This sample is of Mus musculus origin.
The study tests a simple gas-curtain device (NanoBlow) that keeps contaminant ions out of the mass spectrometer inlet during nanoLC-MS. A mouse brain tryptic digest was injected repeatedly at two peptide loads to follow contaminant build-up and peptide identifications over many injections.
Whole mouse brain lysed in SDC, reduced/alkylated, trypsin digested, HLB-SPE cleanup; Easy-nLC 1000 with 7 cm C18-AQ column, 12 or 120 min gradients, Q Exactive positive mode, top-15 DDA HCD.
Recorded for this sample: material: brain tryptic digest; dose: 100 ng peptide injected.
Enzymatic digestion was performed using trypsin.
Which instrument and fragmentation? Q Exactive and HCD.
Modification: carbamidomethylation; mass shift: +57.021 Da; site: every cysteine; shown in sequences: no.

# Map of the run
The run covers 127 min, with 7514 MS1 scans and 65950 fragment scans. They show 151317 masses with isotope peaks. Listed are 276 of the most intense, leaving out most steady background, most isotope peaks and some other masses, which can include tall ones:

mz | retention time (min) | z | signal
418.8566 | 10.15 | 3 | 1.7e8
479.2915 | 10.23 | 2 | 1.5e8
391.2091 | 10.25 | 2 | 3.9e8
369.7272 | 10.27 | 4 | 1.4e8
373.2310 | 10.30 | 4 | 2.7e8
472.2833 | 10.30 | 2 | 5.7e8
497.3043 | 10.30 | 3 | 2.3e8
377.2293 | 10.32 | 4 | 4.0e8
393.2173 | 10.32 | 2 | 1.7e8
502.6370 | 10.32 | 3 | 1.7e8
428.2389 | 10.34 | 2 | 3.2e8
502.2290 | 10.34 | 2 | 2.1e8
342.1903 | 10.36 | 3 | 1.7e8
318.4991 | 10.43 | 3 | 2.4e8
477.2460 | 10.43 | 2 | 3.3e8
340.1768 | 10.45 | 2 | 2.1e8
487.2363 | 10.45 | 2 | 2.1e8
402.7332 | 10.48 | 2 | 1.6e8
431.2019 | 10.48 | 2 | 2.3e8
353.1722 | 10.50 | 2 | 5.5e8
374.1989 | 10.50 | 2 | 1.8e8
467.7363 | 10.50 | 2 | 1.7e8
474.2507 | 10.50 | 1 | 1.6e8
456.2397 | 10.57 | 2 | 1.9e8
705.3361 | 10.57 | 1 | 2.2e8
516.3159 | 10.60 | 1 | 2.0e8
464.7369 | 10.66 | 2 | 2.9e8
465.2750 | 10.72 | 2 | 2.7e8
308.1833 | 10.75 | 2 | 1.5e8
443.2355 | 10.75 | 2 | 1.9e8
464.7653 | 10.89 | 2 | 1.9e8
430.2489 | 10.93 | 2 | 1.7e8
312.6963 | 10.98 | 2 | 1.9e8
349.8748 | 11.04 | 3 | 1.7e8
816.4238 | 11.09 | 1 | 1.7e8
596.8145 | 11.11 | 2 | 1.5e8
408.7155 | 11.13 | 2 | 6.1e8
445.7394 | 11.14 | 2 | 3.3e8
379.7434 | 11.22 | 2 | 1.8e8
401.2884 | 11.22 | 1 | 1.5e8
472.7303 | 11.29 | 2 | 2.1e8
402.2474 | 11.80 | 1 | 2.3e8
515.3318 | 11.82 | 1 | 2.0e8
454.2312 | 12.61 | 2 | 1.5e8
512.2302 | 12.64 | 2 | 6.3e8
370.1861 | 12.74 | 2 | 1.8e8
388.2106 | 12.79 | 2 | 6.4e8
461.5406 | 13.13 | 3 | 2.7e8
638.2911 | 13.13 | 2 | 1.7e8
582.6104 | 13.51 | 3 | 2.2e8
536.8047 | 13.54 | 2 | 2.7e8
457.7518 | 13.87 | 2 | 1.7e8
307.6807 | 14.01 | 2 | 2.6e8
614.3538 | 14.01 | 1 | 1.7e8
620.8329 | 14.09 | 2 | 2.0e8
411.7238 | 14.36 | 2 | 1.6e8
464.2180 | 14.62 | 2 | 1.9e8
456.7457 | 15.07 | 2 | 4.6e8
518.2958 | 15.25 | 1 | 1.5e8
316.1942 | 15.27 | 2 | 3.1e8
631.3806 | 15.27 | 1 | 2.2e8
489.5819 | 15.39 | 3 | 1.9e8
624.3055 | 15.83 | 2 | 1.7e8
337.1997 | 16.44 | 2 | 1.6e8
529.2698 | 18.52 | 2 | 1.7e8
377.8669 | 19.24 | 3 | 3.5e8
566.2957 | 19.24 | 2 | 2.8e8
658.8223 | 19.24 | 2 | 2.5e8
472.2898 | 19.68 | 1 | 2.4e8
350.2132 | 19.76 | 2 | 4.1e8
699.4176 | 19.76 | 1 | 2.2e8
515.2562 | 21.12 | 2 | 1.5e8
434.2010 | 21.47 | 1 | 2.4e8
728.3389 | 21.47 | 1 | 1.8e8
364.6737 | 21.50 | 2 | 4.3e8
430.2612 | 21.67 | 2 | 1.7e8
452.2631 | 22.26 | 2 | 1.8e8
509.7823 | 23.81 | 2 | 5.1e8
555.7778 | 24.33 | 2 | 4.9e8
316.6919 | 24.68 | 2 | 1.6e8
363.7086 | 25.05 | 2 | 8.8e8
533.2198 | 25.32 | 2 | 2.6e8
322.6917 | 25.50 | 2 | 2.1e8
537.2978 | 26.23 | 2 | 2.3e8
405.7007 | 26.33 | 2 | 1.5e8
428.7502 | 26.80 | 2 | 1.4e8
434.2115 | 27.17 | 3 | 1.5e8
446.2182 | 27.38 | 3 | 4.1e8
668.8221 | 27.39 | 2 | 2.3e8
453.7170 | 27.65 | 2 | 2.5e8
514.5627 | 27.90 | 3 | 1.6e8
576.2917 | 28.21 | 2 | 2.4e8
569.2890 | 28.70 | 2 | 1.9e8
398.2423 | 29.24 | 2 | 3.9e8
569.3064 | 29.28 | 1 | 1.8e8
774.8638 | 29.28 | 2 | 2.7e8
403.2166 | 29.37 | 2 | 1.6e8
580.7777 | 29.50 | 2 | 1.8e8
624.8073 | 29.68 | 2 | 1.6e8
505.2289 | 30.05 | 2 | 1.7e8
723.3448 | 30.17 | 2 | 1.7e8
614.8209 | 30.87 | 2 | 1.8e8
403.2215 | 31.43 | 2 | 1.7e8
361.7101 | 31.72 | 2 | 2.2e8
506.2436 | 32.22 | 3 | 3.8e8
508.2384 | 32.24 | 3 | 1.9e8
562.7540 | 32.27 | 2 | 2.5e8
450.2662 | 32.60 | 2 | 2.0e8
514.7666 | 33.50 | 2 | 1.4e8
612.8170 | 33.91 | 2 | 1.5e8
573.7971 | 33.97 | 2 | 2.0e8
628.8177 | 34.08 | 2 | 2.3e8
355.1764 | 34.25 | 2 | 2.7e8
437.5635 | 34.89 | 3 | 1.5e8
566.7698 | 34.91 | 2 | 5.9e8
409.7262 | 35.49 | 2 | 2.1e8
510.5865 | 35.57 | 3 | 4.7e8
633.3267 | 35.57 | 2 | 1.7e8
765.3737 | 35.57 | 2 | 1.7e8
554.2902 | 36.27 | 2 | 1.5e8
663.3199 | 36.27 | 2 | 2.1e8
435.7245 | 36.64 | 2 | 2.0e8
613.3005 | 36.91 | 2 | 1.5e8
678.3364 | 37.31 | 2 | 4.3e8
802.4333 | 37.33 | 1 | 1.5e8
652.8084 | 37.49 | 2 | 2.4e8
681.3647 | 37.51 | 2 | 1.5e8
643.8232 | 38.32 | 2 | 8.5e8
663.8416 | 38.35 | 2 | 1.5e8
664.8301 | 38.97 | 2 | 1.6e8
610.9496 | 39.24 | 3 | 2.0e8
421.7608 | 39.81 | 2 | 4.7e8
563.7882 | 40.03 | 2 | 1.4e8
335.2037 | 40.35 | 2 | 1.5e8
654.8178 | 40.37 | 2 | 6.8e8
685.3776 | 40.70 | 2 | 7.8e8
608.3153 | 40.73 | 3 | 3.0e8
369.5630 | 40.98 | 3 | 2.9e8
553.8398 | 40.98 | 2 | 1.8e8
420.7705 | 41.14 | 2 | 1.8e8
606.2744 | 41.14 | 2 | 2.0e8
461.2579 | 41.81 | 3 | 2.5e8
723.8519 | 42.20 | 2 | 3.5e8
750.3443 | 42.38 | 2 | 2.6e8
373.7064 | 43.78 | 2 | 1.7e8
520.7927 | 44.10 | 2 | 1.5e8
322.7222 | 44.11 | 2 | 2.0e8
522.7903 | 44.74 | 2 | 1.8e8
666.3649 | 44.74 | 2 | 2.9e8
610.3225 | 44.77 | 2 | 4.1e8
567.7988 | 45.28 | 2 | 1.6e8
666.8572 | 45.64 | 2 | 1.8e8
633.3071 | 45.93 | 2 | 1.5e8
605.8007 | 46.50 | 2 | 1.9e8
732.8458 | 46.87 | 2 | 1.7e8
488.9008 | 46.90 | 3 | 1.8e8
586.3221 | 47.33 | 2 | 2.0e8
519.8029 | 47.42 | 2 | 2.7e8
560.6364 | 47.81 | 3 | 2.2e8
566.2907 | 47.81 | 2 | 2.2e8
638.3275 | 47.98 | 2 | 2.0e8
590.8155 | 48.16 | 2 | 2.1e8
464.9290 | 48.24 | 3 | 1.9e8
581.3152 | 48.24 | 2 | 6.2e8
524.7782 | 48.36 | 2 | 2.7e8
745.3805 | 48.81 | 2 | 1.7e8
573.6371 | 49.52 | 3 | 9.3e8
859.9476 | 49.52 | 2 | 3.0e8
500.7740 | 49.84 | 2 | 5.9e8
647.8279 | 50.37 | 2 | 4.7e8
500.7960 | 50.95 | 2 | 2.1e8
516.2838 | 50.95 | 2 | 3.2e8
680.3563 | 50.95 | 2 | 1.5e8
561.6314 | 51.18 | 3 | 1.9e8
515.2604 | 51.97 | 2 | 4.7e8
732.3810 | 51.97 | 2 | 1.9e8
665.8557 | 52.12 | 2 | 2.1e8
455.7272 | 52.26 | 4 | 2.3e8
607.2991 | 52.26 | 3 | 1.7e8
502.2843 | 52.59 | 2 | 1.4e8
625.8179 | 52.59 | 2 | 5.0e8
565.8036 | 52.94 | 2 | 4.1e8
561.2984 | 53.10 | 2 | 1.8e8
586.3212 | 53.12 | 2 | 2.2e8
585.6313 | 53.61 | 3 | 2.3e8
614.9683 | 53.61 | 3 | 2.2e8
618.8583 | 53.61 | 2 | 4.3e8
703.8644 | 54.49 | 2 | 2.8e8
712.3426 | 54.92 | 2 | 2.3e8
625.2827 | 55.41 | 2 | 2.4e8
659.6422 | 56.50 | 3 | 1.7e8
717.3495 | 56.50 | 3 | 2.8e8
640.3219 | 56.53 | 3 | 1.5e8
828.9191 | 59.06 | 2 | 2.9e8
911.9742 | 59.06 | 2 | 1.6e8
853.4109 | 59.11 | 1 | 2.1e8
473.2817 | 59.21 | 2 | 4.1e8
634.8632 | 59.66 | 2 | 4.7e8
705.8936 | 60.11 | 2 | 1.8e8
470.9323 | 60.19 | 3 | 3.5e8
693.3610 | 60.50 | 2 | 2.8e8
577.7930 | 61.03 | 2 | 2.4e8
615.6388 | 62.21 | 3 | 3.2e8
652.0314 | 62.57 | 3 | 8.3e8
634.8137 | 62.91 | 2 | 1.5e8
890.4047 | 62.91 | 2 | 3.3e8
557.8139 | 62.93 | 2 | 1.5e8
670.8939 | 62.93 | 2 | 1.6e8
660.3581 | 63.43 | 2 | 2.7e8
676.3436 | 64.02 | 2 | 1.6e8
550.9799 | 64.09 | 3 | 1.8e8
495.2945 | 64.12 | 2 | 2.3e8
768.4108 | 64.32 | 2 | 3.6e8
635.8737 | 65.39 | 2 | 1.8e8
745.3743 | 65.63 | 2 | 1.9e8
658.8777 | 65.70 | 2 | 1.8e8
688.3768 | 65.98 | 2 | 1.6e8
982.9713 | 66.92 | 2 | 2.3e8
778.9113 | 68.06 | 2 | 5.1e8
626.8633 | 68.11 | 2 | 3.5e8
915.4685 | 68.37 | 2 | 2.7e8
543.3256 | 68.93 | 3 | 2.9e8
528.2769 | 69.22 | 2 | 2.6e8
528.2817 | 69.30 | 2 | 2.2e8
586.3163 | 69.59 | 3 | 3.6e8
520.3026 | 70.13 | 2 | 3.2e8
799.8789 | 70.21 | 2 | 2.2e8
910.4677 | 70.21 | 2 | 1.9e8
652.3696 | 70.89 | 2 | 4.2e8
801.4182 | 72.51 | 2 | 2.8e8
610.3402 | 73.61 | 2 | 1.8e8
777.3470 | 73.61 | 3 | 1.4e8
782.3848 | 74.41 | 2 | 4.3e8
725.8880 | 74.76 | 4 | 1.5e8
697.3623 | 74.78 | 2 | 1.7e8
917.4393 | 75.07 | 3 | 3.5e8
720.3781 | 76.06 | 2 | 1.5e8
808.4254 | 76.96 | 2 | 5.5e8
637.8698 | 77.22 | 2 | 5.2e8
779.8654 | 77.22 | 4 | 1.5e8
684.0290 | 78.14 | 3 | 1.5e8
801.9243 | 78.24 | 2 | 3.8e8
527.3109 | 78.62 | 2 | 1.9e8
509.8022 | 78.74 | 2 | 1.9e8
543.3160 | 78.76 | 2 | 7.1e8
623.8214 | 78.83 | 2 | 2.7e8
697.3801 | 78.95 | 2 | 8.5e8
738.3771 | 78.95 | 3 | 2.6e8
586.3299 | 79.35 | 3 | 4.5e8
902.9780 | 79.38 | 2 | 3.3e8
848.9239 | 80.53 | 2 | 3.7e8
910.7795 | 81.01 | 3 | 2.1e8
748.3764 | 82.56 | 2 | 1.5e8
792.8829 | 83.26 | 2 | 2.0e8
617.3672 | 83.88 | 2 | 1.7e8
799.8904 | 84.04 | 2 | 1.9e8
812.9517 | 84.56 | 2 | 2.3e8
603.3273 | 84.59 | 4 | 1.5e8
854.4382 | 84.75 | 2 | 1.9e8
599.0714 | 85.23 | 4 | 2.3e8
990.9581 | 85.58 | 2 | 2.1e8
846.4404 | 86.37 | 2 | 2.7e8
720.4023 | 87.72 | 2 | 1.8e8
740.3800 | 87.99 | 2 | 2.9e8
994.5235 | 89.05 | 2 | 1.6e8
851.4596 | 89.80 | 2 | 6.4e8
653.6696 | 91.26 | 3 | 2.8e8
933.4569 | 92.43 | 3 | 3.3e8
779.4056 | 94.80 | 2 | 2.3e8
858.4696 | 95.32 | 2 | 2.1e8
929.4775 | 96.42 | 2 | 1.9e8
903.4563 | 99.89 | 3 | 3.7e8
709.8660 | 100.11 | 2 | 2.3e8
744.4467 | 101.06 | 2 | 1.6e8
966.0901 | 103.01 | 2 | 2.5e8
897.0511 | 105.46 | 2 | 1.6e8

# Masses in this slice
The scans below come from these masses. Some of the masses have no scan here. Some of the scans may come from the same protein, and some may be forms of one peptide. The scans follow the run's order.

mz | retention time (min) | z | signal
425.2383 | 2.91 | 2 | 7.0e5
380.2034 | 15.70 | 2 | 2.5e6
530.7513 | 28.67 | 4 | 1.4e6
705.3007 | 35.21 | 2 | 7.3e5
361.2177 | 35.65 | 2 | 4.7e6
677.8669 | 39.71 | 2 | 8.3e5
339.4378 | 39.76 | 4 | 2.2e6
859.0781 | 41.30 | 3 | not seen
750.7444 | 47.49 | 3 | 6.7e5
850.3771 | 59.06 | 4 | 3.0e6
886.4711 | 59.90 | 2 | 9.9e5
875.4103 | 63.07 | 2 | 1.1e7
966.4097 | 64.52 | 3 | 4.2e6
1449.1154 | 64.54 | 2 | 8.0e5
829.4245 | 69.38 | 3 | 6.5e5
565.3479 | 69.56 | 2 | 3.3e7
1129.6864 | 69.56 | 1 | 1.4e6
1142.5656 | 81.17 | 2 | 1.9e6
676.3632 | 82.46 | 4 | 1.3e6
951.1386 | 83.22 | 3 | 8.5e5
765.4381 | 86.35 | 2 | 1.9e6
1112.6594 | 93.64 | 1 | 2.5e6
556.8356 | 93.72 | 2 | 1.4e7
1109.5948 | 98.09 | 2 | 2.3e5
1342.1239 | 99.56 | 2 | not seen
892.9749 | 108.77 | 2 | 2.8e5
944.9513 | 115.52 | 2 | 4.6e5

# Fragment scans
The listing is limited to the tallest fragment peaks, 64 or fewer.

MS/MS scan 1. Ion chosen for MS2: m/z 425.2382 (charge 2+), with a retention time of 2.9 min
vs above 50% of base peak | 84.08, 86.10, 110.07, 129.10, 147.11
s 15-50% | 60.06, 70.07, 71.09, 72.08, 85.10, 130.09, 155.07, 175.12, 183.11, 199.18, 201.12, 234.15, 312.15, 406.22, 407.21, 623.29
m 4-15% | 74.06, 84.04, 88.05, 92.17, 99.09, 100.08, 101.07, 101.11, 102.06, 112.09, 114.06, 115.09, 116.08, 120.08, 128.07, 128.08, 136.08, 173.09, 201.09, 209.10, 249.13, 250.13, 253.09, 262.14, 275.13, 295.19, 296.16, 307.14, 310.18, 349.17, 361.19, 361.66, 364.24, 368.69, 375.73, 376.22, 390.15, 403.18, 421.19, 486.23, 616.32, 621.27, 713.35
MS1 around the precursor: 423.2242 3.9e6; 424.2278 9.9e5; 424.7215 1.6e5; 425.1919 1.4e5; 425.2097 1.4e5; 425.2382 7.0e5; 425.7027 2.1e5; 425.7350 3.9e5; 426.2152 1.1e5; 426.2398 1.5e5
Peak identities: 147.11 [y1 +K], 234.15 [y2 +S], 349.17 [y3 +D], 486.23 [y4 +H], 623.29 [y5 +H], 312.15 [y5++], 368.69 [y6++ +I], 364.24 [b3 +LIH], 616.32 [b5 +HD], 129.10 [y1-H2O], 130.09 [y1-NH3], 199.18 [a2], 84.08 [immonium K-NH3], 86.10 [immonium L/I], 101.11 [immonium K], 110.07 [immonium H]
Match: LIHHDSK [0.99]

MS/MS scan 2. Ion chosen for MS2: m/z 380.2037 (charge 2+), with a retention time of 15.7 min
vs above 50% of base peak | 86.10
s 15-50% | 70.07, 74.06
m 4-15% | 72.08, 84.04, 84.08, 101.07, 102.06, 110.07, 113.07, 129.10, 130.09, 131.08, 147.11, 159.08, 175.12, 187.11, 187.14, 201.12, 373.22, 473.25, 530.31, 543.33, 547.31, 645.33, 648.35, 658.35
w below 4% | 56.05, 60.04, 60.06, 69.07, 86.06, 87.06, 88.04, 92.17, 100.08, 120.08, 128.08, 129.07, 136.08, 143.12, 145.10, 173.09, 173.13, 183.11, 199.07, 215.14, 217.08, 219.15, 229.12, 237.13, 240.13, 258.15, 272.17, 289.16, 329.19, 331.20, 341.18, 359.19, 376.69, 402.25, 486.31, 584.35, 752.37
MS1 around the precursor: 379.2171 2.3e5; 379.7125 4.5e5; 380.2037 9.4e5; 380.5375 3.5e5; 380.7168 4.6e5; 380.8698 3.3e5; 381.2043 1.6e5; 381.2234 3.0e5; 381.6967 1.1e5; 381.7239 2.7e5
Peak identities: 175.12 [y1 +R], 272.17 [y2 +P], 658.35 [y6], 159.08 [b2 +TG], 258.15 [b3 +V], 359.19 [b4 +T], 240.13 [b3-H2O], 341.18 [b4-H2O], 74.06 [a1], 131.08 [a2], 331.20 [a4], 70.07 [immonium P], 72.08 [immonium V], 84.04 [immonium E-H2O], 102.06 [immonium E]
Match: TGVTEPR [0.99]

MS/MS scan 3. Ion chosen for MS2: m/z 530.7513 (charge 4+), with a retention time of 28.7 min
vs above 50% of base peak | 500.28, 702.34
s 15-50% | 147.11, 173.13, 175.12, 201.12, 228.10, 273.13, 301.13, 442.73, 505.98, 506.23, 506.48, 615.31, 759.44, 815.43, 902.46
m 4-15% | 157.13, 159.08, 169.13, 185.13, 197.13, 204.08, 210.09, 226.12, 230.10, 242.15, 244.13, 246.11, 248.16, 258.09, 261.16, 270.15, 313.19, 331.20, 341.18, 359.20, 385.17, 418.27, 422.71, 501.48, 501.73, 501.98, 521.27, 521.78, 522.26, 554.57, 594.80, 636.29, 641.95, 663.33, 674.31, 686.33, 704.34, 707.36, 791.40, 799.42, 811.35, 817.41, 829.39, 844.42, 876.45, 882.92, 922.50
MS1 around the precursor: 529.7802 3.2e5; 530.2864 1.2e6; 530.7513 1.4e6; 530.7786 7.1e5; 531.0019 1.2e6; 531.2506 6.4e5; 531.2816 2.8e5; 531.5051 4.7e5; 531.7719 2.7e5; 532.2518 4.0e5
Peak identities: 147.11 [y1 +K], 248.16 [y2 +T], 418.27 [y4 +GI], 707.36 [y7 +SSD], 844.42 [y8 +H], 422.71 [y8++], 594.80 [y12++], 663.33 [y13++ +H], 641.95 [y18+++], 674.31 [y19+++ +P], 505.98 [y19++++], 197.13 [b2 +VP], 201.12 [y4-NH3++], 169.13 [a2], 506.23 [y19++++ iso1], 506.48 [y19++++ iso2]
Match: VPCSTSYHSSGLHSSDGITK [0.90]

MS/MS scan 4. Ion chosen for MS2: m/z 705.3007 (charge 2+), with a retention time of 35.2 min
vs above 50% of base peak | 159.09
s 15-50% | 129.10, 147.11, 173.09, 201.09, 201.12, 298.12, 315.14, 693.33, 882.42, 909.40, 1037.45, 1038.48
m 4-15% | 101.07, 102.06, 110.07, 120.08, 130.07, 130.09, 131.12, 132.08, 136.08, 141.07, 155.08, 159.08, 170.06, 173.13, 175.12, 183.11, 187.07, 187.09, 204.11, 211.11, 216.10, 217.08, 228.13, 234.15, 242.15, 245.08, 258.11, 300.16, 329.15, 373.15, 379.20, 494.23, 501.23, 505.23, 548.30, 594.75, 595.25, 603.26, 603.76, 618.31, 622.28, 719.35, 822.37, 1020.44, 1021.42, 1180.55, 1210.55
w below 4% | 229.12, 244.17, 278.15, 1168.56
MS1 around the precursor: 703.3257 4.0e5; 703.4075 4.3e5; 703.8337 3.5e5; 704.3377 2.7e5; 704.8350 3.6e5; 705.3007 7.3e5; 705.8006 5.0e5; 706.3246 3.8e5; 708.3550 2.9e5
Peak identities: 147.11 [y1 +K], 278.15 [y2 +M], 379.20 [y3 +T], 494.23 [y4 +D], 622.28 [y5 +Q], 693.33 [y6 +A], 822.37 [y7 +E], 909.40 [y8 +S], 1037.45 [y9 +Q], 187.07 [b2 +GE], 373.15 [b3 +W], 129.10 [y1-H2O], 130.09 [y1-NH3], 1020.44 [y9-NH3], 603.26 [y10-H2O++], 603.76 [y10-NH3++], 159.08 [a2], 216.10 [QS internal], 217.08 [SE internal], 315.14 [WQ internal], 329.15 [EAQ internal], 101.07 [immonium Q], 102.06 [immonium E], 159.09 [immonium W]
Match: GEWQSEAQDTMK [0.90]
Another precursor seems to contribute: AEGDGVYTLNDEK, charge 2, m/z 705.82; its peaks: 201.09 [b2], 258.11 [b3], 505.23 [y4], 618.31 [y5], 719.35 [y6], 882.42 [y7]

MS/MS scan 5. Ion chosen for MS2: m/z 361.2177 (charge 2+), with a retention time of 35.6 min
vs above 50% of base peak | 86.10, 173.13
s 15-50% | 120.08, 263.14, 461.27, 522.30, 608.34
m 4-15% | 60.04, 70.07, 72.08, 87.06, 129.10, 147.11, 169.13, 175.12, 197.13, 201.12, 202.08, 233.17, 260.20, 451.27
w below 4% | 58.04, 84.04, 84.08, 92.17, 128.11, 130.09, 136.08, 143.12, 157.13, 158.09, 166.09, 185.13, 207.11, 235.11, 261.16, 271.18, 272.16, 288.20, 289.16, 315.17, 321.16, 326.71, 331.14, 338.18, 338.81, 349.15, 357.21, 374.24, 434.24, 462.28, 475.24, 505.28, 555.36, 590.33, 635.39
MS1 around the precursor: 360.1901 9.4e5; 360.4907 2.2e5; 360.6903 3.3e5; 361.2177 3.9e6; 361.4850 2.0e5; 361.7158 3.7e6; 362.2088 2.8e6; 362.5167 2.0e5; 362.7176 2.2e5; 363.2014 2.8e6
Peak identities: 147.11 [y1 +K], 261.16 [y3 +GG], 374.24 [y4 +L], 608.34 [y6 +AY], 185.13 [b2 +IA], 461.27 [b4 +YL], 129.10 [y1-H2O], 130.09 [y1-NH3], 357.21 [y4-NH3], 157.13 [a2], 84.08 [immonium K-NH3], 86.10 [immonium L/I], 136.08 [immonium Y]
Match: IAYLGGK [0.95]

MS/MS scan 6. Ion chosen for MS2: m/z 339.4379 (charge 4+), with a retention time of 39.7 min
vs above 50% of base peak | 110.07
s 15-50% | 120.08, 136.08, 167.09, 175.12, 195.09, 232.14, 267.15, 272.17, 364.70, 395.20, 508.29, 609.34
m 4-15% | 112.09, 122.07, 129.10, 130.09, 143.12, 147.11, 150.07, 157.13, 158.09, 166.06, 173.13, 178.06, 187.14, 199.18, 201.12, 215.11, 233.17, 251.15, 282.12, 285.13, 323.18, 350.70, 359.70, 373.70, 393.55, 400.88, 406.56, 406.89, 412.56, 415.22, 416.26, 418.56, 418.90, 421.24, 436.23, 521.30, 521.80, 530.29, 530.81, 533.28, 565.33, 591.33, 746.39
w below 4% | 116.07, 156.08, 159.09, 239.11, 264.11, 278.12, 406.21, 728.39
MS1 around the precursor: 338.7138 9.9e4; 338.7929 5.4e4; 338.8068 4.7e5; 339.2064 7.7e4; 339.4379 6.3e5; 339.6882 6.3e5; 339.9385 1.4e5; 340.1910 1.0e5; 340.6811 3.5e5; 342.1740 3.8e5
Peak identities: 175.12 [y1 +R], 232.14 [y2 +G], 395.20 [y3 +Y], 508.29 [y4 +L], 418.56 [y11+++], 609.34 [b6], 746.39 [b7 +H], 373.70 [b7++], 158.09 [y1-NH3], 215.11 [y2-NH3], 421.24 [y7-H2O++], 521.30 [y9-H2O++], 278.12 [b3-H2O], 591.33 [b6-H2O], 728.39 [b7-H2O], 364.70 [b7-H2O++], 415.22 [b8-H2O++], 167.09 [GH-CO internal], 173.13 [SL-CO internal], 195.09 [GH internal], 201.12 [SL internal], 239.11 [HT internal], 251.15 [LH internal], 264.11 [GHS-H2O internal], 282.12 [GHS internal], 110.07 [immonium H], 112.09 [immonium R-NH3], 136.08 [immonium Y], 418.90 [y11+++ iso1], 521.80 [y9-H2O++ iso1]
Match: TGHSLLHTLYGR [0.99]

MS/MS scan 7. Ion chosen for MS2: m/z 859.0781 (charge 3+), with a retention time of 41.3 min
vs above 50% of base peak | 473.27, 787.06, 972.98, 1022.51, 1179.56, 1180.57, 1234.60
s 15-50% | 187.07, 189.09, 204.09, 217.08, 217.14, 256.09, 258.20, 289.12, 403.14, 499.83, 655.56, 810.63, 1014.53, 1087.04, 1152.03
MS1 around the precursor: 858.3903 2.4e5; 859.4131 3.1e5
Peak identities: 473.27 [y5], 972.98 [y18++], 1022.51 [y19++ +V], 1087.04 [y20++ +E], 217.08 [b2 +DT], 403.14 [b4 +GE], 256.09 [b3-H2O], 189.09 [a2], 187.07 [GE internal]
Match: DTGEEVEDGKIEEEGLN(+0.98)EKPGTAK [0.45]

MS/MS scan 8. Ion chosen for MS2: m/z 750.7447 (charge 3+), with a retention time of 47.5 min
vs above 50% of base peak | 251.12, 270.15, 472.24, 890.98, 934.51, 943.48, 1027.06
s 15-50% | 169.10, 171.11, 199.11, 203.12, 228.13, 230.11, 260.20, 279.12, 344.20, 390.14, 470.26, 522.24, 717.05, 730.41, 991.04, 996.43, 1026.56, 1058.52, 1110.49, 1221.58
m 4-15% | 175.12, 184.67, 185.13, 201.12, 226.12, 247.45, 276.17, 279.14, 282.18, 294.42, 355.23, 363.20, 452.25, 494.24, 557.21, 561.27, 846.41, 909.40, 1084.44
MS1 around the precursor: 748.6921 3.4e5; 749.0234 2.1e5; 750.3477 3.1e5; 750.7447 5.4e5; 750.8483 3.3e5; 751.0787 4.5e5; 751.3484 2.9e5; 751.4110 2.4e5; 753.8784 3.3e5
Peak identities: 260.20 [y2 +LK], 730.41 [y7], 890.98 [y16++], 934.51 [y17++ +S], 991.04 [y18++ +L], 1026.56 [y19++ +A], 717.05 [y20+++ +P], 199.11 [b2 +TP], 270.15 [b3 +A], 470.26 [b5 +LS], 201.12 [y4-NH3++], 452.25 [b5-H2O], 171.11 [a2], 1027.06 [y19++ iso1]
Match: TPALSPQRPLTTQ(+0.98)QPQSGTLK [0.40]; else TPALSPQRPLTTQQ(+0.98)PQSGTLK [0.35]; else TPALSPQ(+0.98)RPLTTQQPQSGTLK [0.10]

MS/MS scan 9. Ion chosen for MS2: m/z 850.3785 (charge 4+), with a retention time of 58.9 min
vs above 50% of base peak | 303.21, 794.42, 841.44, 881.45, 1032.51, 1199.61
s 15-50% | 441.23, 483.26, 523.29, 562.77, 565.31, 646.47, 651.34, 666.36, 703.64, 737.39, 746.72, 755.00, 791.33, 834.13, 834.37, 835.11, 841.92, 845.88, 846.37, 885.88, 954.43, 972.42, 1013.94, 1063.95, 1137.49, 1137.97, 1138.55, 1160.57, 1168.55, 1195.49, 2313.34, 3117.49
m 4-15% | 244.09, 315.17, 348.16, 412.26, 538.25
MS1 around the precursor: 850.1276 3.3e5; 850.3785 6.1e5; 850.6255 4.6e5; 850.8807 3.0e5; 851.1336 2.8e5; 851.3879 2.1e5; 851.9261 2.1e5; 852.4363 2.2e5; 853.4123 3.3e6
Peak identities: 303.21 [y2 +KR], 565.31 [y4 +FD], 666.36 [y5 +T], 737.39 [y6 +A], 794.42 [y7 +G], 881.45 [y8 +S], 441.23 [y8++], 562.77 [y10++ +DQ], 885.88 [y16++], 954.43 [y17++ +H], 348.16 [b3 +M(+15.99)TV], 972.42 [b16++], 1137.97 [b19++ +TTE], 1195.49 [b20++ +D], 538.25 [b5-H2O], 1013.94 [b17-H2O++], 834.37 [parent-CH4SO++++], 845.88 [parent-H2O++++], 244.09 [N(+0.98)Q internal]
Match: M(+15.99)TVAHMWFDN(+0.98)QIHEADTTEDQSGATFDKR [0.45]; else M(+15.99)TVAHMWFDNQ(+0.98)IHEADTTEDQSGATFDKR [0.20]; else MTVAHM(+15.99)WFDN(+0.98)QIHEADTTEDQSGATFDKR [0.05]; else M(+15.99)TVAHMWFDNQIHEADTTEDQSGATFDKR picked at isotope +1 [0.05]

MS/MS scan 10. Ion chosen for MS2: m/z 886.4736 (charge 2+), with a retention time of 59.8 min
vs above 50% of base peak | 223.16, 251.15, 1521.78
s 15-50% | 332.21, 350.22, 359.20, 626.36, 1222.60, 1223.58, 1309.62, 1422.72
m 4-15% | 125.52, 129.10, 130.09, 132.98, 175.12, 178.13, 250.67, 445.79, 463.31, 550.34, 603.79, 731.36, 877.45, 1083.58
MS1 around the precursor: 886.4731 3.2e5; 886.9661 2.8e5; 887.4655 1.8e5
Peak identities: 175.12 [y1 +R], 359.20 [y3 +PS], 626.36 [y6 +PGL], 1222.60 [y12], 1309.62 [y13 +S], 1422.72 [y14 +L], 1521.78 [y15 +V], 251.15 [b2 +HI], 350.22 [b3 +V], 463.31 [b4 +L], 550.34 [b5 +S], 332.21 [b3-H2O], 223.16 [a2], 877.45 [parent-H2O++]
Match: HIVLSGGSTMYPGLPSR [0.90]

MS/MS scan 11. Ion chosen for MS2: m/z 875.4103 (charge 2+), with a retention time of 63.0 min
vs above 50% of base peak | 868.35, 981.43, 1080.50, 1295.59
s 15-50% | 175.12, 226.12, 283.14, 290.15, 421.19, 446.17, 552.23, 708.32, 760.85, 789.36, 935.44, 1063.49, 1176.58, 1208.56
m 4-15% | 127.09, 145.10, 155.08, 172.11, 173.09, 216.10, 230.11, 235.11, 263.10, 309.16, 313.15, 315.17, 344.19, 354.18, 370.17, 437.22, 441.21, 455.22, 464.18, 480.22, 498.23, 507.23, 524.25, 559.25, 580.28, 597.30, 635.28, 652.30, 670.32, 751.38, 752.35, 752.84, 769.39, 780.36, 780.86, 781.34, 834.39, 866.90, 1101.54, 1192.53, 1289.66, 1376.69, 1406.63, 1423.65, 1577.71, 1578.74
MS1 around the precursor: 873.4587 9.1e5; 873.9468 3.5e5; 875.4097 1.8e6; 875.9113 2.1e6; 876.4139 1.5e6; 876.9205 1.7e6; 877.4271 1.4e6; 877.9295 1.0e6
Peak identities: 175.12 [y1 +R], 290.15 [y2 +D], 421.19 [y3 +M], 552.23 [y4 +M], 708.32 [y6 +GV], 868.35 [y7 +C], 981.43 [y8 +L], 1080.50 [y9 +V], 1208.56 [y10 +Q], 1295.59 [y11 +S], 1423.65 [y12 +Q], 760.85 [y13++ +P], 789.36 [y14++ +G], 173.09 [b2 +TA], 230.11 [b3 +G], 455.22 [b5 +PQ], 670.32 [b7 +SQ], 769.39 [b8 +V], 1406.63 [y12-NH3], 780.36 [y14-H2O++], 155.08 [b2-H2O], 309.16 [b4-H2O], 437.22 [b5-H2O], 524.25 [b6-H2O], 652.30 [b7-H2O], 751.38 [b8-H2O], 752.35 [b8-NH3], 145.10 [a2], 866.90 [parent-NH3++], 216.10 [QS internal], 226.12 [PQ internal], 283.14 [GPQ internal], 313.15 [PQS internal], 315.17 [SQV internal], 354.18 [AGPQ internal], 370.17 [GPQS internal], 441.21 [PQSQ internal], 780.86 [y14-H2O++ iso1]
Match: TAGPQSQVLCGVMMDR [0.99]

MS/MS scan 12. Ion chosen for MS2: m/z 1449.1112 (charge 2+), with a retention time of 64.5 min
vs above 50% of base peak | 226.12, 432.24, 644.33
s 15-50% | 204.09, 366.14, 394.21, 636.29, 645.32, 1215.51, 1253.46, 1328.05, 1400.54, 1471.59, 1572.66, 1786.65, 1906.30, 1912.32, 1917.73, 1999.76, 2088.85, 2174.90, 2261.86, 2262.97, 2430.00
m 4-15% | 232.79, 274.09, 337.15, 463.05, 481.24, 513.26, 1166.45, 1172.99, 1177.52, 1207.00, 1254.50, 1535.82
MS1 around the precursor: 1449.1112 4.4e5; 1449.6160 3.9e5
Peak identities: 432.24 [y4], 644.33 [y6 +PD], 1166.45 [y10], 1253.46 [y11 +S], 1400.54 [y12 +F], 1471.59 [y13 +A], 1572.66 [y14 +T], 1917.73 [y17 +TDE], 2174.90 [y20 +SGL], 2430.00 [y23 +PAS], 1215.51 [y23++], 1328.05 [y25++ +PQ], 636.29 [b6], 1207.00 [y23-NH3++], 226.12 [PQ internal], 394.21 [PQPA internal], 481.24 [PQPAS internal], 513.26 [PASSGL internal]
Match: (+42.01)-AEPQPASSGLTDETAFSCCSDPDPSTK [0.90]

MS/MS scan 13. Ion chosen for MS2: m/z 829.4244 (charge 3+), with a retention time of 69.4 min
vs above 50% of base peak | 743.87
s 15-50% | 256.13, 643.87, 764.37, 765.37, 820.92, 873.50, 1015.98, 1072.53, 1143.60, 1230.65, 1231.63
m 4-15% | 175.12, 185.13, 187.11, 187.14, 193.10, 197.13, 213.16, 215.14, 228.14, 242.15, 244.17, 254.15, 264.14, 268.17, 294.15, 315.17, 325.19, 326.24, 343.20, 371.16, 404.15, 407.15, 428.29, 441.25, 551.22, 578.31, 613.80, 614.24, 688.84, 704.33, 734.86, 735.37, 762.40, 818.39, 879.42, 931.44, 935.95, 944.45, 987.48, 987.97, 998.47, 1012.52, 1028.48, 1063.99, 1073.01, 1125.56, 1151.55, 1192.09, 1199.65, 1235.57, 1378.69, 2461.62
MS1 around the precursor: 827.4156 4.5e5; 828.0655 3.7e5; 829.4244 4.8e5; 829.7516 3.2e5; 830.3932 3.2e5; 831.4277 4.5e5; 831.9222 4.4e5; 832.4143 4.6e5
Peak identities: 175.12 [y1 +R], 1012.52 [y9], 879.42 [y15++], 987.48 [y17++ +SE], 1015.98 [y18++ +G], 1072.53 [y19++ +L], 1151.55 [y21++ +GT], 185.13 [b2 +LA], 242.15 [b3 +G], 343.20 [b4 +T], 325.19 [b4-H2O]
Match: LAGTLGSEQDQNFLNHSGISLER [0.90]

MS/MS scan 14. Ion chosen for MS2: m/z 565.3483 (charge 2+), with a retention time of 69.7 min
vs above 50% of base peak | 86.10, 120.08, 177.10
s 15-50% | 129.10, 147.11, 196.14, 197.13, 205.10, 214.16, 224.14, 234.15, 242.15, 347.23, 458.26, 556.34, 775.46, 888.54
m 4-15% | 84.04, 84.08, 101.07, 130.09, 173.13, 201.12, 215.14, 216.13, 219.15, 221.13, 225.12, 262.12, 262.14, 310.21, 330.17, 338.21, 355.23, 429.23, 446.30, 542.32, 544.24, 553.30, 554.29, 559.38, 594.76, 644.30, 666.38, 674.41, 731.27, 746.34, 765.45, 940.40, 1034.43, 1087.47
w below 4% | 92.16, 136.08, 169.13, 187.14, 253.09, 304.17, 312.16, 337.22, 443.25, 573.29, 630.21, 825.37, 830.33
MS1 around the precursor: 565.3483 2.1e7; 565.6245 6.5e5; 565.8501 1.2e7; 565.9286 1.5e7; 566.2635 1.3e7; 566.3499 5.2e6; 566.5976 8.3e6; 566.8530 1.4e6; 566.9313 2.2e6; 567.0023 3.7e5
Peak identities: 147.11 [y1 +K], 234.15 [y2 +S], 347.23 [y3 +I], 446.30 [y4 +V], 559.38 [y5 +L], 674.41 [y6 +D], 775.46 [y7 +T], 888.54 [y8 +I], 242.15 [b2 +QL], 355.23 [b3 +I], 129.10 [y1-H2O], 130.09 [y1-NH3], 216.13 [y2-H2O], 224.14 [b2-H2O], 225.12 [b2-NH3], 337.22 [b3-H2O], 338.21 [b3-NH3], 553.30 [b5-H2O], 666.38 [b6-H2O], 765.45 [b7-H2O], 101.07 [a1], 214.16 [a2], 556.34 [parent-H2O++], 173.13 [IS-CO internal], 187.14 [IT-CO internal], 197.13 [IT-H2O internal], 201.12 [IS internal], 215.14 [IT internal], 312.16 [ITD-H2O internal], 330.17 [ITD internal], 429.23 [TDLV internal], 443.25 [LITD internal], 84.04 [immonium Q-NH3], 84.08 [immonium K-NH3], 86.10 [immonium L/I]
Match: QLITDLVISK [0.99]

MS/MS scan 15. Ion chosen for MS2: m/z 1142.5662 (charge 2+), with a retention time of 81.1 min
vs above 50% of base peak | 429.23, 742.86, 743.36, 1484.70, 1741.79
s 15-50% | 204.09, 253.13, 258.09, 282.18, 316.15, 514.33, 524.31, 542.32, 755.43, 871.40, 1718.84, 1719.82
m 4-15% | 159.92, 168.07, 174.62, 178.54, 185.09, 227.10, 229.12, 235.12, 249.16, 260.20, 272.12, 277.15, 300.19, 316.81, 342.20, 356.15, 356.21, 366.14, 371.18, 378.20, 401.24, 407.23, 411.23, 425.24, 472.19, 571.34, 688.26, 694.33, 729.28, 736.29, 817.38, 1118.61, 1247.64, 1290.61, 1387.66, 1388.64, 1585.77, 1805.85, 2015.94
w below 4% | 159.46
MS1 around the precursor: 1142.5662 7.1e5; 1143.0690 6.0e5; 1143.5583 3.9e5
Peak identities: 260.20 [y2 +LK], 571.34 [y5 +PDV], 755.43 [y7 +PS], 1118.61 [y10 +SYL], 1247.64 [y11 +E], 1718.84 [y15], 1805.85 [y16 +S], 277.15 [b2 +LY], 378.20 [b3 +T], 249.16 [a2]
Match: LYTTSPNMEESYLPSPDVLK [0.90]
Another precursor seems to contribute: LSVEIPCPPPVSEADLSTDEK, charge 2, m/z 1142.06; its peaks: 300.19 [b3], 429.23 [b4], 542.32 [b5], 1290.61 [y12], 1387.66 [y13], 1484.70 [y14], 1741.79 [y16]

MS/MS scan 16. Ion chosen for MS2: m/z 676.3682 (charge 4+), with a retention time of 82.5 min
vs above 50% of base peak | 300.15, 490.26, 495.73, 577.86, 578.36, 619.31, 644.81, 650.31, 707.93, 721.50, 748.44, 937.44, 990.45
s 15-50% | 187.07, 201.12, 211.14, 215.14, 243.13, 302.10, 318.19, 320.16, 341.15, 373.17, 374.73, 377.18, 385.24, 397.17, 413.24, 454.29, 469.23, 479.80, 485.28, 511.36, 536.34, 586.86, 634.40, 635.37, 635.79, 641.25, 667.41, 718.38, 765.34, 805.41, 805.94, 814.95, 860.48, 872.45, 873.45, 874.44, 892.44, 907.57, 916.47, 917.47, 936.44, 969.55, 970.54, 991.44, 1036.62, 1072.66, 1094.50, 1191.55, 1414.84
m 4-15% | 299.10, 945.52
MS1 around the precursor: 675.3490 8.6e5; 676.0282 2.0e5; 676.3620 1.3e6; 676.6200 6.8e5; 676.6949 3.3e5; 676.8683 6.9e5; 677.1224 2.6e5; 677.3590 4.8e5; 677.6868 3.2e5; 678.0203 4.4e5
Peak identities: 377.18 [y3 +SDR], 490.26 [y4 +L], 619.31 [y5 +E], 718.38 [y6 +V], 805.41 [y7 +S], 892.44 [y8 +S], 1094.50 [y10 +SD], 1191.55 [y11 +P], 644.81 [y12++ +P], 318.19 [b5++], 748.44 [b6 +L], 374.73 [b6++], 479.80 [b8++ +PL], 536.34 [b9++ +L], 586.86 [b10++ +T], 1414.84 [b12 +IE], 707.93 [b12++], 635.79 [y12-H2O++], 577.86 [b10-H2O++], 634.40 [b11-H2O++], 201.12 [LS internal], 211.14 [LP internal], 215.14 [LT internal], 243.13 [IE internal], 397.17 [PPSD internal], 667.41 [PLLTIE internal], 578.36 [b10-H2O++ iso1]
Match: LRVEHLPLLTIEPPSDSSVELSDR [0.99]

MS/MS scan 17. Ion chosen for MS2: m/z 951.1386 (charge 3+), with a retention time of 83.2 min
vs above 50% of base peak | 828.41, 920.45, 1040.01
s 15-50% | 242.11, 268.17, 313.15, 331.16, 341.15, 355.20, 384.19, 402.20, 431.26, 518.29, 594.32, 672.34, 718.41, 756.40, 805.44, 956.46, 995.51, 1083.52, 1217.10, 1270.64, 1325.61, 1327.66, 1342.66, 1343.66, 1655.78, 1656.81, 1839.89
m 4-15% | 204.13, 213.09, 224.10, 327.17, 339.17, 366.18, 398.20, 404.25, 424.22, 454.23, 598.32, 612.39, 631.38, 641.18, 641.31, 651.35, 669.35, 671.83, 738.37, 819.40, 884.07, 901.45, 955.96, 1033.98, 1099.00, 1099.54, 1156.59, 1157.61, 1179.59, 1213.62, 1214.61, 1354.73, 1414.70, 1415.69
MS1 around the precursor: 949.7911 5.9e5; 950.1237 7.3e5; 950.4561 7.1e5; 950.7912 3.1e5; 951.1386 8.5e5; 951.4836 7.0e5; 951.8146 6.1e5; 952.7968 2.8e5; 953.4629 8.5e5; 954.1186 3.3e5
Peak identities: 424.22 [y3 +NYK], 1342.66 [y11], 1839.89 [y16], 920.45 [y16++], 955.96 [y17++ +A], 327.17 [b3 +TPQ], 1343.66 [y11 iso1]
Match: TPQERAQQAGDPDLAAYLESRQNYK picked at isotope +2 [0.50]

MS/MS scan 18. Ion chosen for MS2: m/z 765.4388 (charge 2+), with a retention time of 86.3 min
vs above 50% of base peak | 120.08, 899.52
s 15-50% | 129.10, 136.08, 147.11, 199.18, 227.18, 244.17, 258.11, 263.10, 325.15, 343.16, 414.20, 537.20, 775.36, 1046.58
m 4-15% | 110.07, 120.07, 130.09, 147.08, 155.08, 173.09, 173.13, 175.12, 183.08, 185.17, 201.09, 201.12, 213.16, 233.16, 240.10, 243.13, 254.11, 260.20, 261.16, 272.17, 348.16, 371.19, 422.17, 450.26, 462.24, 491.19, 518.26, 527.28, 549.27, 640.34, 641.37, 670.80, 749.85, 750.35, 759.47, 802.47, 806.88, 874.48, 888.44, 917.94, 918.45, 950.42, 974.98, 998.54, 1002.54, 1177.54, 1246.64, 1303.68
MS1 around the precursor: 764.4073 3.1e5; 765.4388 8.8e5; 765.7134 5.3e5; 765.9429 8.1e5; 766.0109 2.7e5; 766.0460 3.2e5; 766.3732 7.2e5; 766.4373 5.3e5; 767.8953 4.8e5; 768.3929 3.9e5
Peak identities: 147.11 [y1 +K], 260.20 [y2 +L], 802.47 [y8], 899.52 [y9 +P], 450.26 [y9++], 1046.58 [y10 +F], 1303.68 [y12 +EQ], 227.18 [b2 +IL], 129.10 [y1-H2O], 130.09 [y1-NH3], 199.18 [a2], 371.19 [LEQ internal], 518.26 [LEQF internal], 120.08 [immonium F]
Match: ILEQFPGGSIDLLK [0.90]

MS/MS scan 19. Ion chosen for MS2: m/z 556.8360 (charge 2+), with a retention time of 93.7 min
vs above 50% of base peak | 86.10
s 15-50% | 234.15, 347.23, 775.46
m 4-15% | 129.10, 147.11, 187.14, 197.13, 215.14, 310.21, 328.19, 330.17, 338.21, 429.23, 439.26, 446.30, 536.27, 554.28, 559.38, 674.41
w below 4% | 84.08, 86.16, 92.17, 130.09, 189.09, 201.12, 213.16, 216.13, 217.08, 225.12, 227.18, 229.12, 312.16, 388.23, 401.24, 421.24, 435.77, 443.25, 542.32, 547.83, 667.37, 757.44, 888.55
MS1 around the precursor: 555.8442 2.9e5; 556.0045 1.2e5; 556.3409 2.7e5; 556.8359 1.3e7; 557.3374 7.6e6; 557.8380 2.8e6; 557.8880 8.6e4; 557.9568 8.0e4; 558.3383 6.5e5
Against scan 14, this peptide measures about 17.02 Da lighter. Recurring here: that scan's y1, y2, y3, y4, y5, y6, y7 and y8. Moved by the same mass: scan 14's b2 to 225.12, b3 to 338.21.
Peak identities: 147.11 [y1 +K], 234.15 [y2 +S], 347.23 [y3 +I], 446.30 [y4 +V], 559.38 [y5 +L], 674.41 [y6 +D], 775.46 [y7 +T], 388.23 [y7++], 888.55 [y8 +I], 225.12 [b2 +(-17.03)-QL], 338.21 [b3 +I], 439.26 [b4 +T], 554.28 [b5 +D], 667.37 [b6 +L], 129.10 [y1-H2O], 130.09 [y1-NH3], 216.13 [y2-H2O], 757.44 [y7-H2O], 435.77 [y8-H2O++], 421.24 [b4-H2O], 536.27 [b5-H2O], 197.13 [a2], 310.21 [a3], 547.83 [parent-H2O++], 187.14 [IT-CO internal], 189.09 [TD-CO internal], 201.12 [IS internal], 213.16 [LV internal], 215.14 [IT internal], 217.08 [TD internal], 227.18 [LI internal], 229.12 [DL internal], 312.16 [ITD-H2O internal], 328.19 [DLV internal], 330.17 [ITD internal], 429.23 [TDLV internal], 443.25 [LITD internal], 84.08 [immonium K-NH3], 86.10 [immonium L/I]
Match: (-17.03)-QLITDLVISK [0.99]

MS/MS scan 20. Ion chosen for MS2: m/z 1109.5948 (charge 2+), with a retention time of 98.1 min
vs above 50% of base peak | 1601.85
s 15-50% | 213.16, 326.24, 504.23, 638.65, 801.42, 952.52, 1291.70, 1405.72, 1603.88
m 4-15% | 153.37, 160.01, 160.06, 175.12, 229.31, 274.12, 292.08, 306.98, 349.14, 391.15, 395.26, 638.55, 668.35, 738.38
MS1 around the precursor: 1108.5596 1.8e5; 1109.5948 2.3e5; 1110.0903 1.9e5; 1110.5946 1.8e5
Peak identities: 738.38 [y7], 952.52 [y9 +TL], 1291.70 [y12 +PEL], 1405.72 [y14 +GG], 1601.85 [y16 +PV], 801.42 [y16++], 213.16 [b2 +VL], 326.24 [b3 +I], 274.12 [IC internal], 292.08 [CM internal]
Match: VLICMPVGGPELTLASYAAQK [0.90]

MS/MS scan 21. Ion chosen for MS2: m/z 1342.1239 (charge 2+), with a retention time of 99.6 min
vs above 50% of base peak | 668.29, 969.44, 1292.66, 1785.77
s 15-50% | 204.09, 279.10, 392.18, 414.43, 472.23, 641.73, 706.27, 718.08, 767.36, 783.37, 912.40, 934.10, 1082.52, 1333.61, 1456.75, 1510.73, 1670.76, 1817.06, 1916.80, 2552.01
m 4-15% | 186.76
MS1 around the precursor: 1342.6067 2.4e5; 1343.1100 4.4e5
Peak identities: 783.37 [y6], 912.40 [y7 +E], 969.44 [y8 +G], 1082.52 [y9 +I], 1292.66 [y11 +PL], 1510.73 [y13 +SM], 1670.76 [y14 +C], 1785.77 [y15 +D], 1916.80 [y16 +M], 279.10 [b2 +DY], 392.18 [b3 +I], 668.29 [b5 +FE], 767.36 [b6 +V], 1333.61 [parent-NH3++]
Match: DYIFEVMDCSMPLIGEHQVEDR [0.90]

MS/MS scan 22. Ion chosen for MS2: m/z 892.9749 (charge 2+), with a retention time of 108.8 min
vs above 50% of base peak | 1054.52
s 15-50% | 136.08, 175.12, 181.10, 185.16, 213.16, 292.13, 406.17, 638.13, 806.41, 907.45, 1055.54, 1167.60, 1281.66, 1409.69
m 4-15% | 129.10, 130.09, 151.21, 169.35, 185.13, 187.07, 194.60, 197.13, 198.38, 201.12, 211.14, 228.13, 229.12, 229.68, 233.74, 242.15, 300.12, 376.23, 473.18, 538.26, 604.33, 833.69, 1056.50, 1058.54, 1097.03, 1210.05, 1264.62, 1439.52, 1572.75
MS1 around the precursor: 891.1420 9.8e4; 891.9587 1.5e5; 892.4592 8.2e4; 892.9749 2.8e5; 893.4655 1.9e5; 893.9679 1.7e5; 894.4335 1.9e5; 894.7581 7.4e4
Peak identities: 175.12 [y1 +R], 604.33 [y5], 806.41 [y7 +AM], 907.45 [y8 +T], 1054.52 [y9 +F], 1167.60 [y10 +I], 1281.66 [y11 +N], 1409.69 [y12 +Q], 1572.75 [y13 +Y], 213.16 [b2 +LV], 376.23 [b3 +Y], 1264.62 [y11-NH3], 185.16 [a2], 228.13 [NI internal], 292.13 [YQ internal], 406.17 [YQN internal], 136.08 [immonium Y]
Match: LVYQNIFTAMQAMVR [0.99]

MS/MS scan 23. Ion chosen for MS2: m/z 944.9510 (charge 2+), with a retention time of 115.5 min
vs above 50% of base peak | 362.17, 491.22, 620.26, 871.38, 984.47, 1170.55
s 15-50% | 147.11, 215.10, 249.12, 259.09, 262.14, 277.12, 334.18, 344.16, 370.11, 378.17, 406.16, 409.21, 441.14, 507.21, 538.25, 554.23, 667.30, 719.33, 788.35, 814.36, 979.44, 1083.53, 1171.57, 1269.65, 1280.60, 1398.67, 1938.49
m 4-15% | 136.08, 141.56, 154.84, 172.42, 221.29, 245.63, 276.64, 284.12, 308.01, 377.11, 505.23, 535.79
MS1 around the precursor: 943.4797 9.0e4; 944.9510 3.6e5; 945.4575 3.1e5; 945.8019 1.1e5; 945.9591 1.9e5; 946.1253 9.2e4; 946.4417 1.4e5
Peak identities: 147.11 [y1 +K], 262.14 [y2 +D], 409.21 [y3 +F], 538.25 [y4 +E], 667.30 [y5 +E], 814.36 [y6 +F], 871.38 [y7 +G], 984.47 [y8 +L], 1083.53 [y9 +V], 1170.55 [y10 +S], 1398.67 [y12 +EV], 215.10 [b2 +(+42.01)-AT], 362.17 [b3 +F], 491.22 [b4 +E], 620.26 [b5 +E], 719.33 [b6 +V], 344.16 [b3-H2O], 788.35 [b7-H2O], 334.18 [a3], 249.12 [TF internal], 259.09 [EE internal], 277.12 [FE internal], 378.17 [TFE internal], 406.16 [FEE internal], 505.23 [FEEV internal], 507.21 [TFEE internal]
Match: (+42.01)-ATFEEVSVLGFEEFDK [0.99]

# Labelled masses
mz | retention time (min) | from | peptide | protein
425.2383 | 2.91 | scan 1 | LIHHDSK | Gabbr1
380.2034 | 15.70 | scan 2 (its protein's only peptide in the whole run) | TGVTEPR | Ifi47 (rests on one peptide)
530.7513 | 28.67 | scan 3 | VPCSTSYHSSGLHSSDGITK | Phactr1
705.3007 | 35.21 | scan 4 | GEWQSEAQDTMK | Gabbr1
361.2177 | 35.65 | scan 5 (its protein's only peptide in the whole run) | IAYLGGK | Dio2 (rests on one peptide)
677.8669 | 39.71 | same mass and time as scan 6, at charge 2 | TGHSLLHTLYGR | Sdha
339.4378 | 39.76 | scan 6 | TGHSLLHTLYGR | Sdha
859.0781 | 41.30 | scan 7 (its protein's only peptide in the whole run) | DTGEEVEDGKIEEEGLN(+0.98)EKPGTAK (only a guess) | Hmgn5, if the peptide is right (rests on one peptide)
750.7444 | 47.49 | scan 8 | TPALSPQRPLTTQ(+0.98)QPQSGTLK (site uncertain) | Syn2
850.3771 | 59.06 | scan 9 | M(+15.99)TVAHMWFDN(+0.98)QIHEADTTEDQSGATFDKR (only a guess) | Atp1a2, if the peptide is right
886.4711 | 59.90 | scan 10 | HIVLSGGSTMYPGLPSR | Actr2
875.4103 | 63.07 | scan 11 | TAGPQSQVLCGVMMDR | Add1
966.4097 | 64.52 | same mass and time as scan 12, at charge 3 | (+42.01)-AEPQPASSGLTDETAFSCCSDPDPSTK | Glo1
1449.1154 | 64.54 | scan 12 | (+42.01)-AEPQPASSGLTDETAFSCCSDPDPSTK | Glo1
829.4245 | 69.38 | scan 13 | LAGTLGSEQDQNFLNHSGISLER | Rimbp2
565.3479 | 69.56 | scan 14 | QLITDLVISK | Syn2
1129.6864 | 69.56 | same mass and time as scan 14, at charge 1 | QLITDLVISK | Syn2
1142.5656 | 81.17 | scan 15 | LYTTSPNMEESYLPSPDVLK | Plcl2
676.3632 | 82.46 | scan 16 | LRVEHLPLLTIEPPSDSSVELSDR | Iqsec1
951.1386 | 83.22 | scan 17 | TPQERAQQAGDPDLAAYLESRQNYK picked at isotope +2 (uncertain) | Dgki, if the peptide is right
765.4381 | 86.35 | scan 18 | ILEQFPGGSIDLLK | Echdc1
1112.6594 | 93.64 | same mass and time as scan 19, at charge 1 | (-17.03)-QLITDLVISK | Syn2
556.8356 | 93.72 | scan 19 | (-17.03)-QLITDLVISK | Syn2
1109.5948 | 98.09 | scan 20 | VLICMPVGGPELTLASYAAQK | Phactr1
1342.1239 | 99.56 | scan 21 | DYIFEVMDCSMPLIGEHQVEDR | Syn2
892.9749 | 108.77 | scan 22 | LVYQNIFTAMQAMVR | Gna11
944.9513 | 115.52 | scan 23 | (+42.01)-ATFEEVSVLGFEEFDK | Txndc17

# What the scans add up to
- Scans 1 and 4: 2 peptides of Gamma-aminobutyric acid type B receptor subunit 1 (Gabbr1, Q9WV18). These scans cover residues 212-218 and 863-874 of its 960 residues.
- Scans 3 and 20: 2 peptides of Phosphatase and actin regulator 1 (Phactr1, Q2M3X8). These scans cover residues 245-265 and 334-353 of its 580 residues.
- Scans 8, 14, 19 and 21: 3 peptides of Synapsin-2 (Syn2, Q64332). These scans cover residues 383-414 and 422-442 of its 586 residues.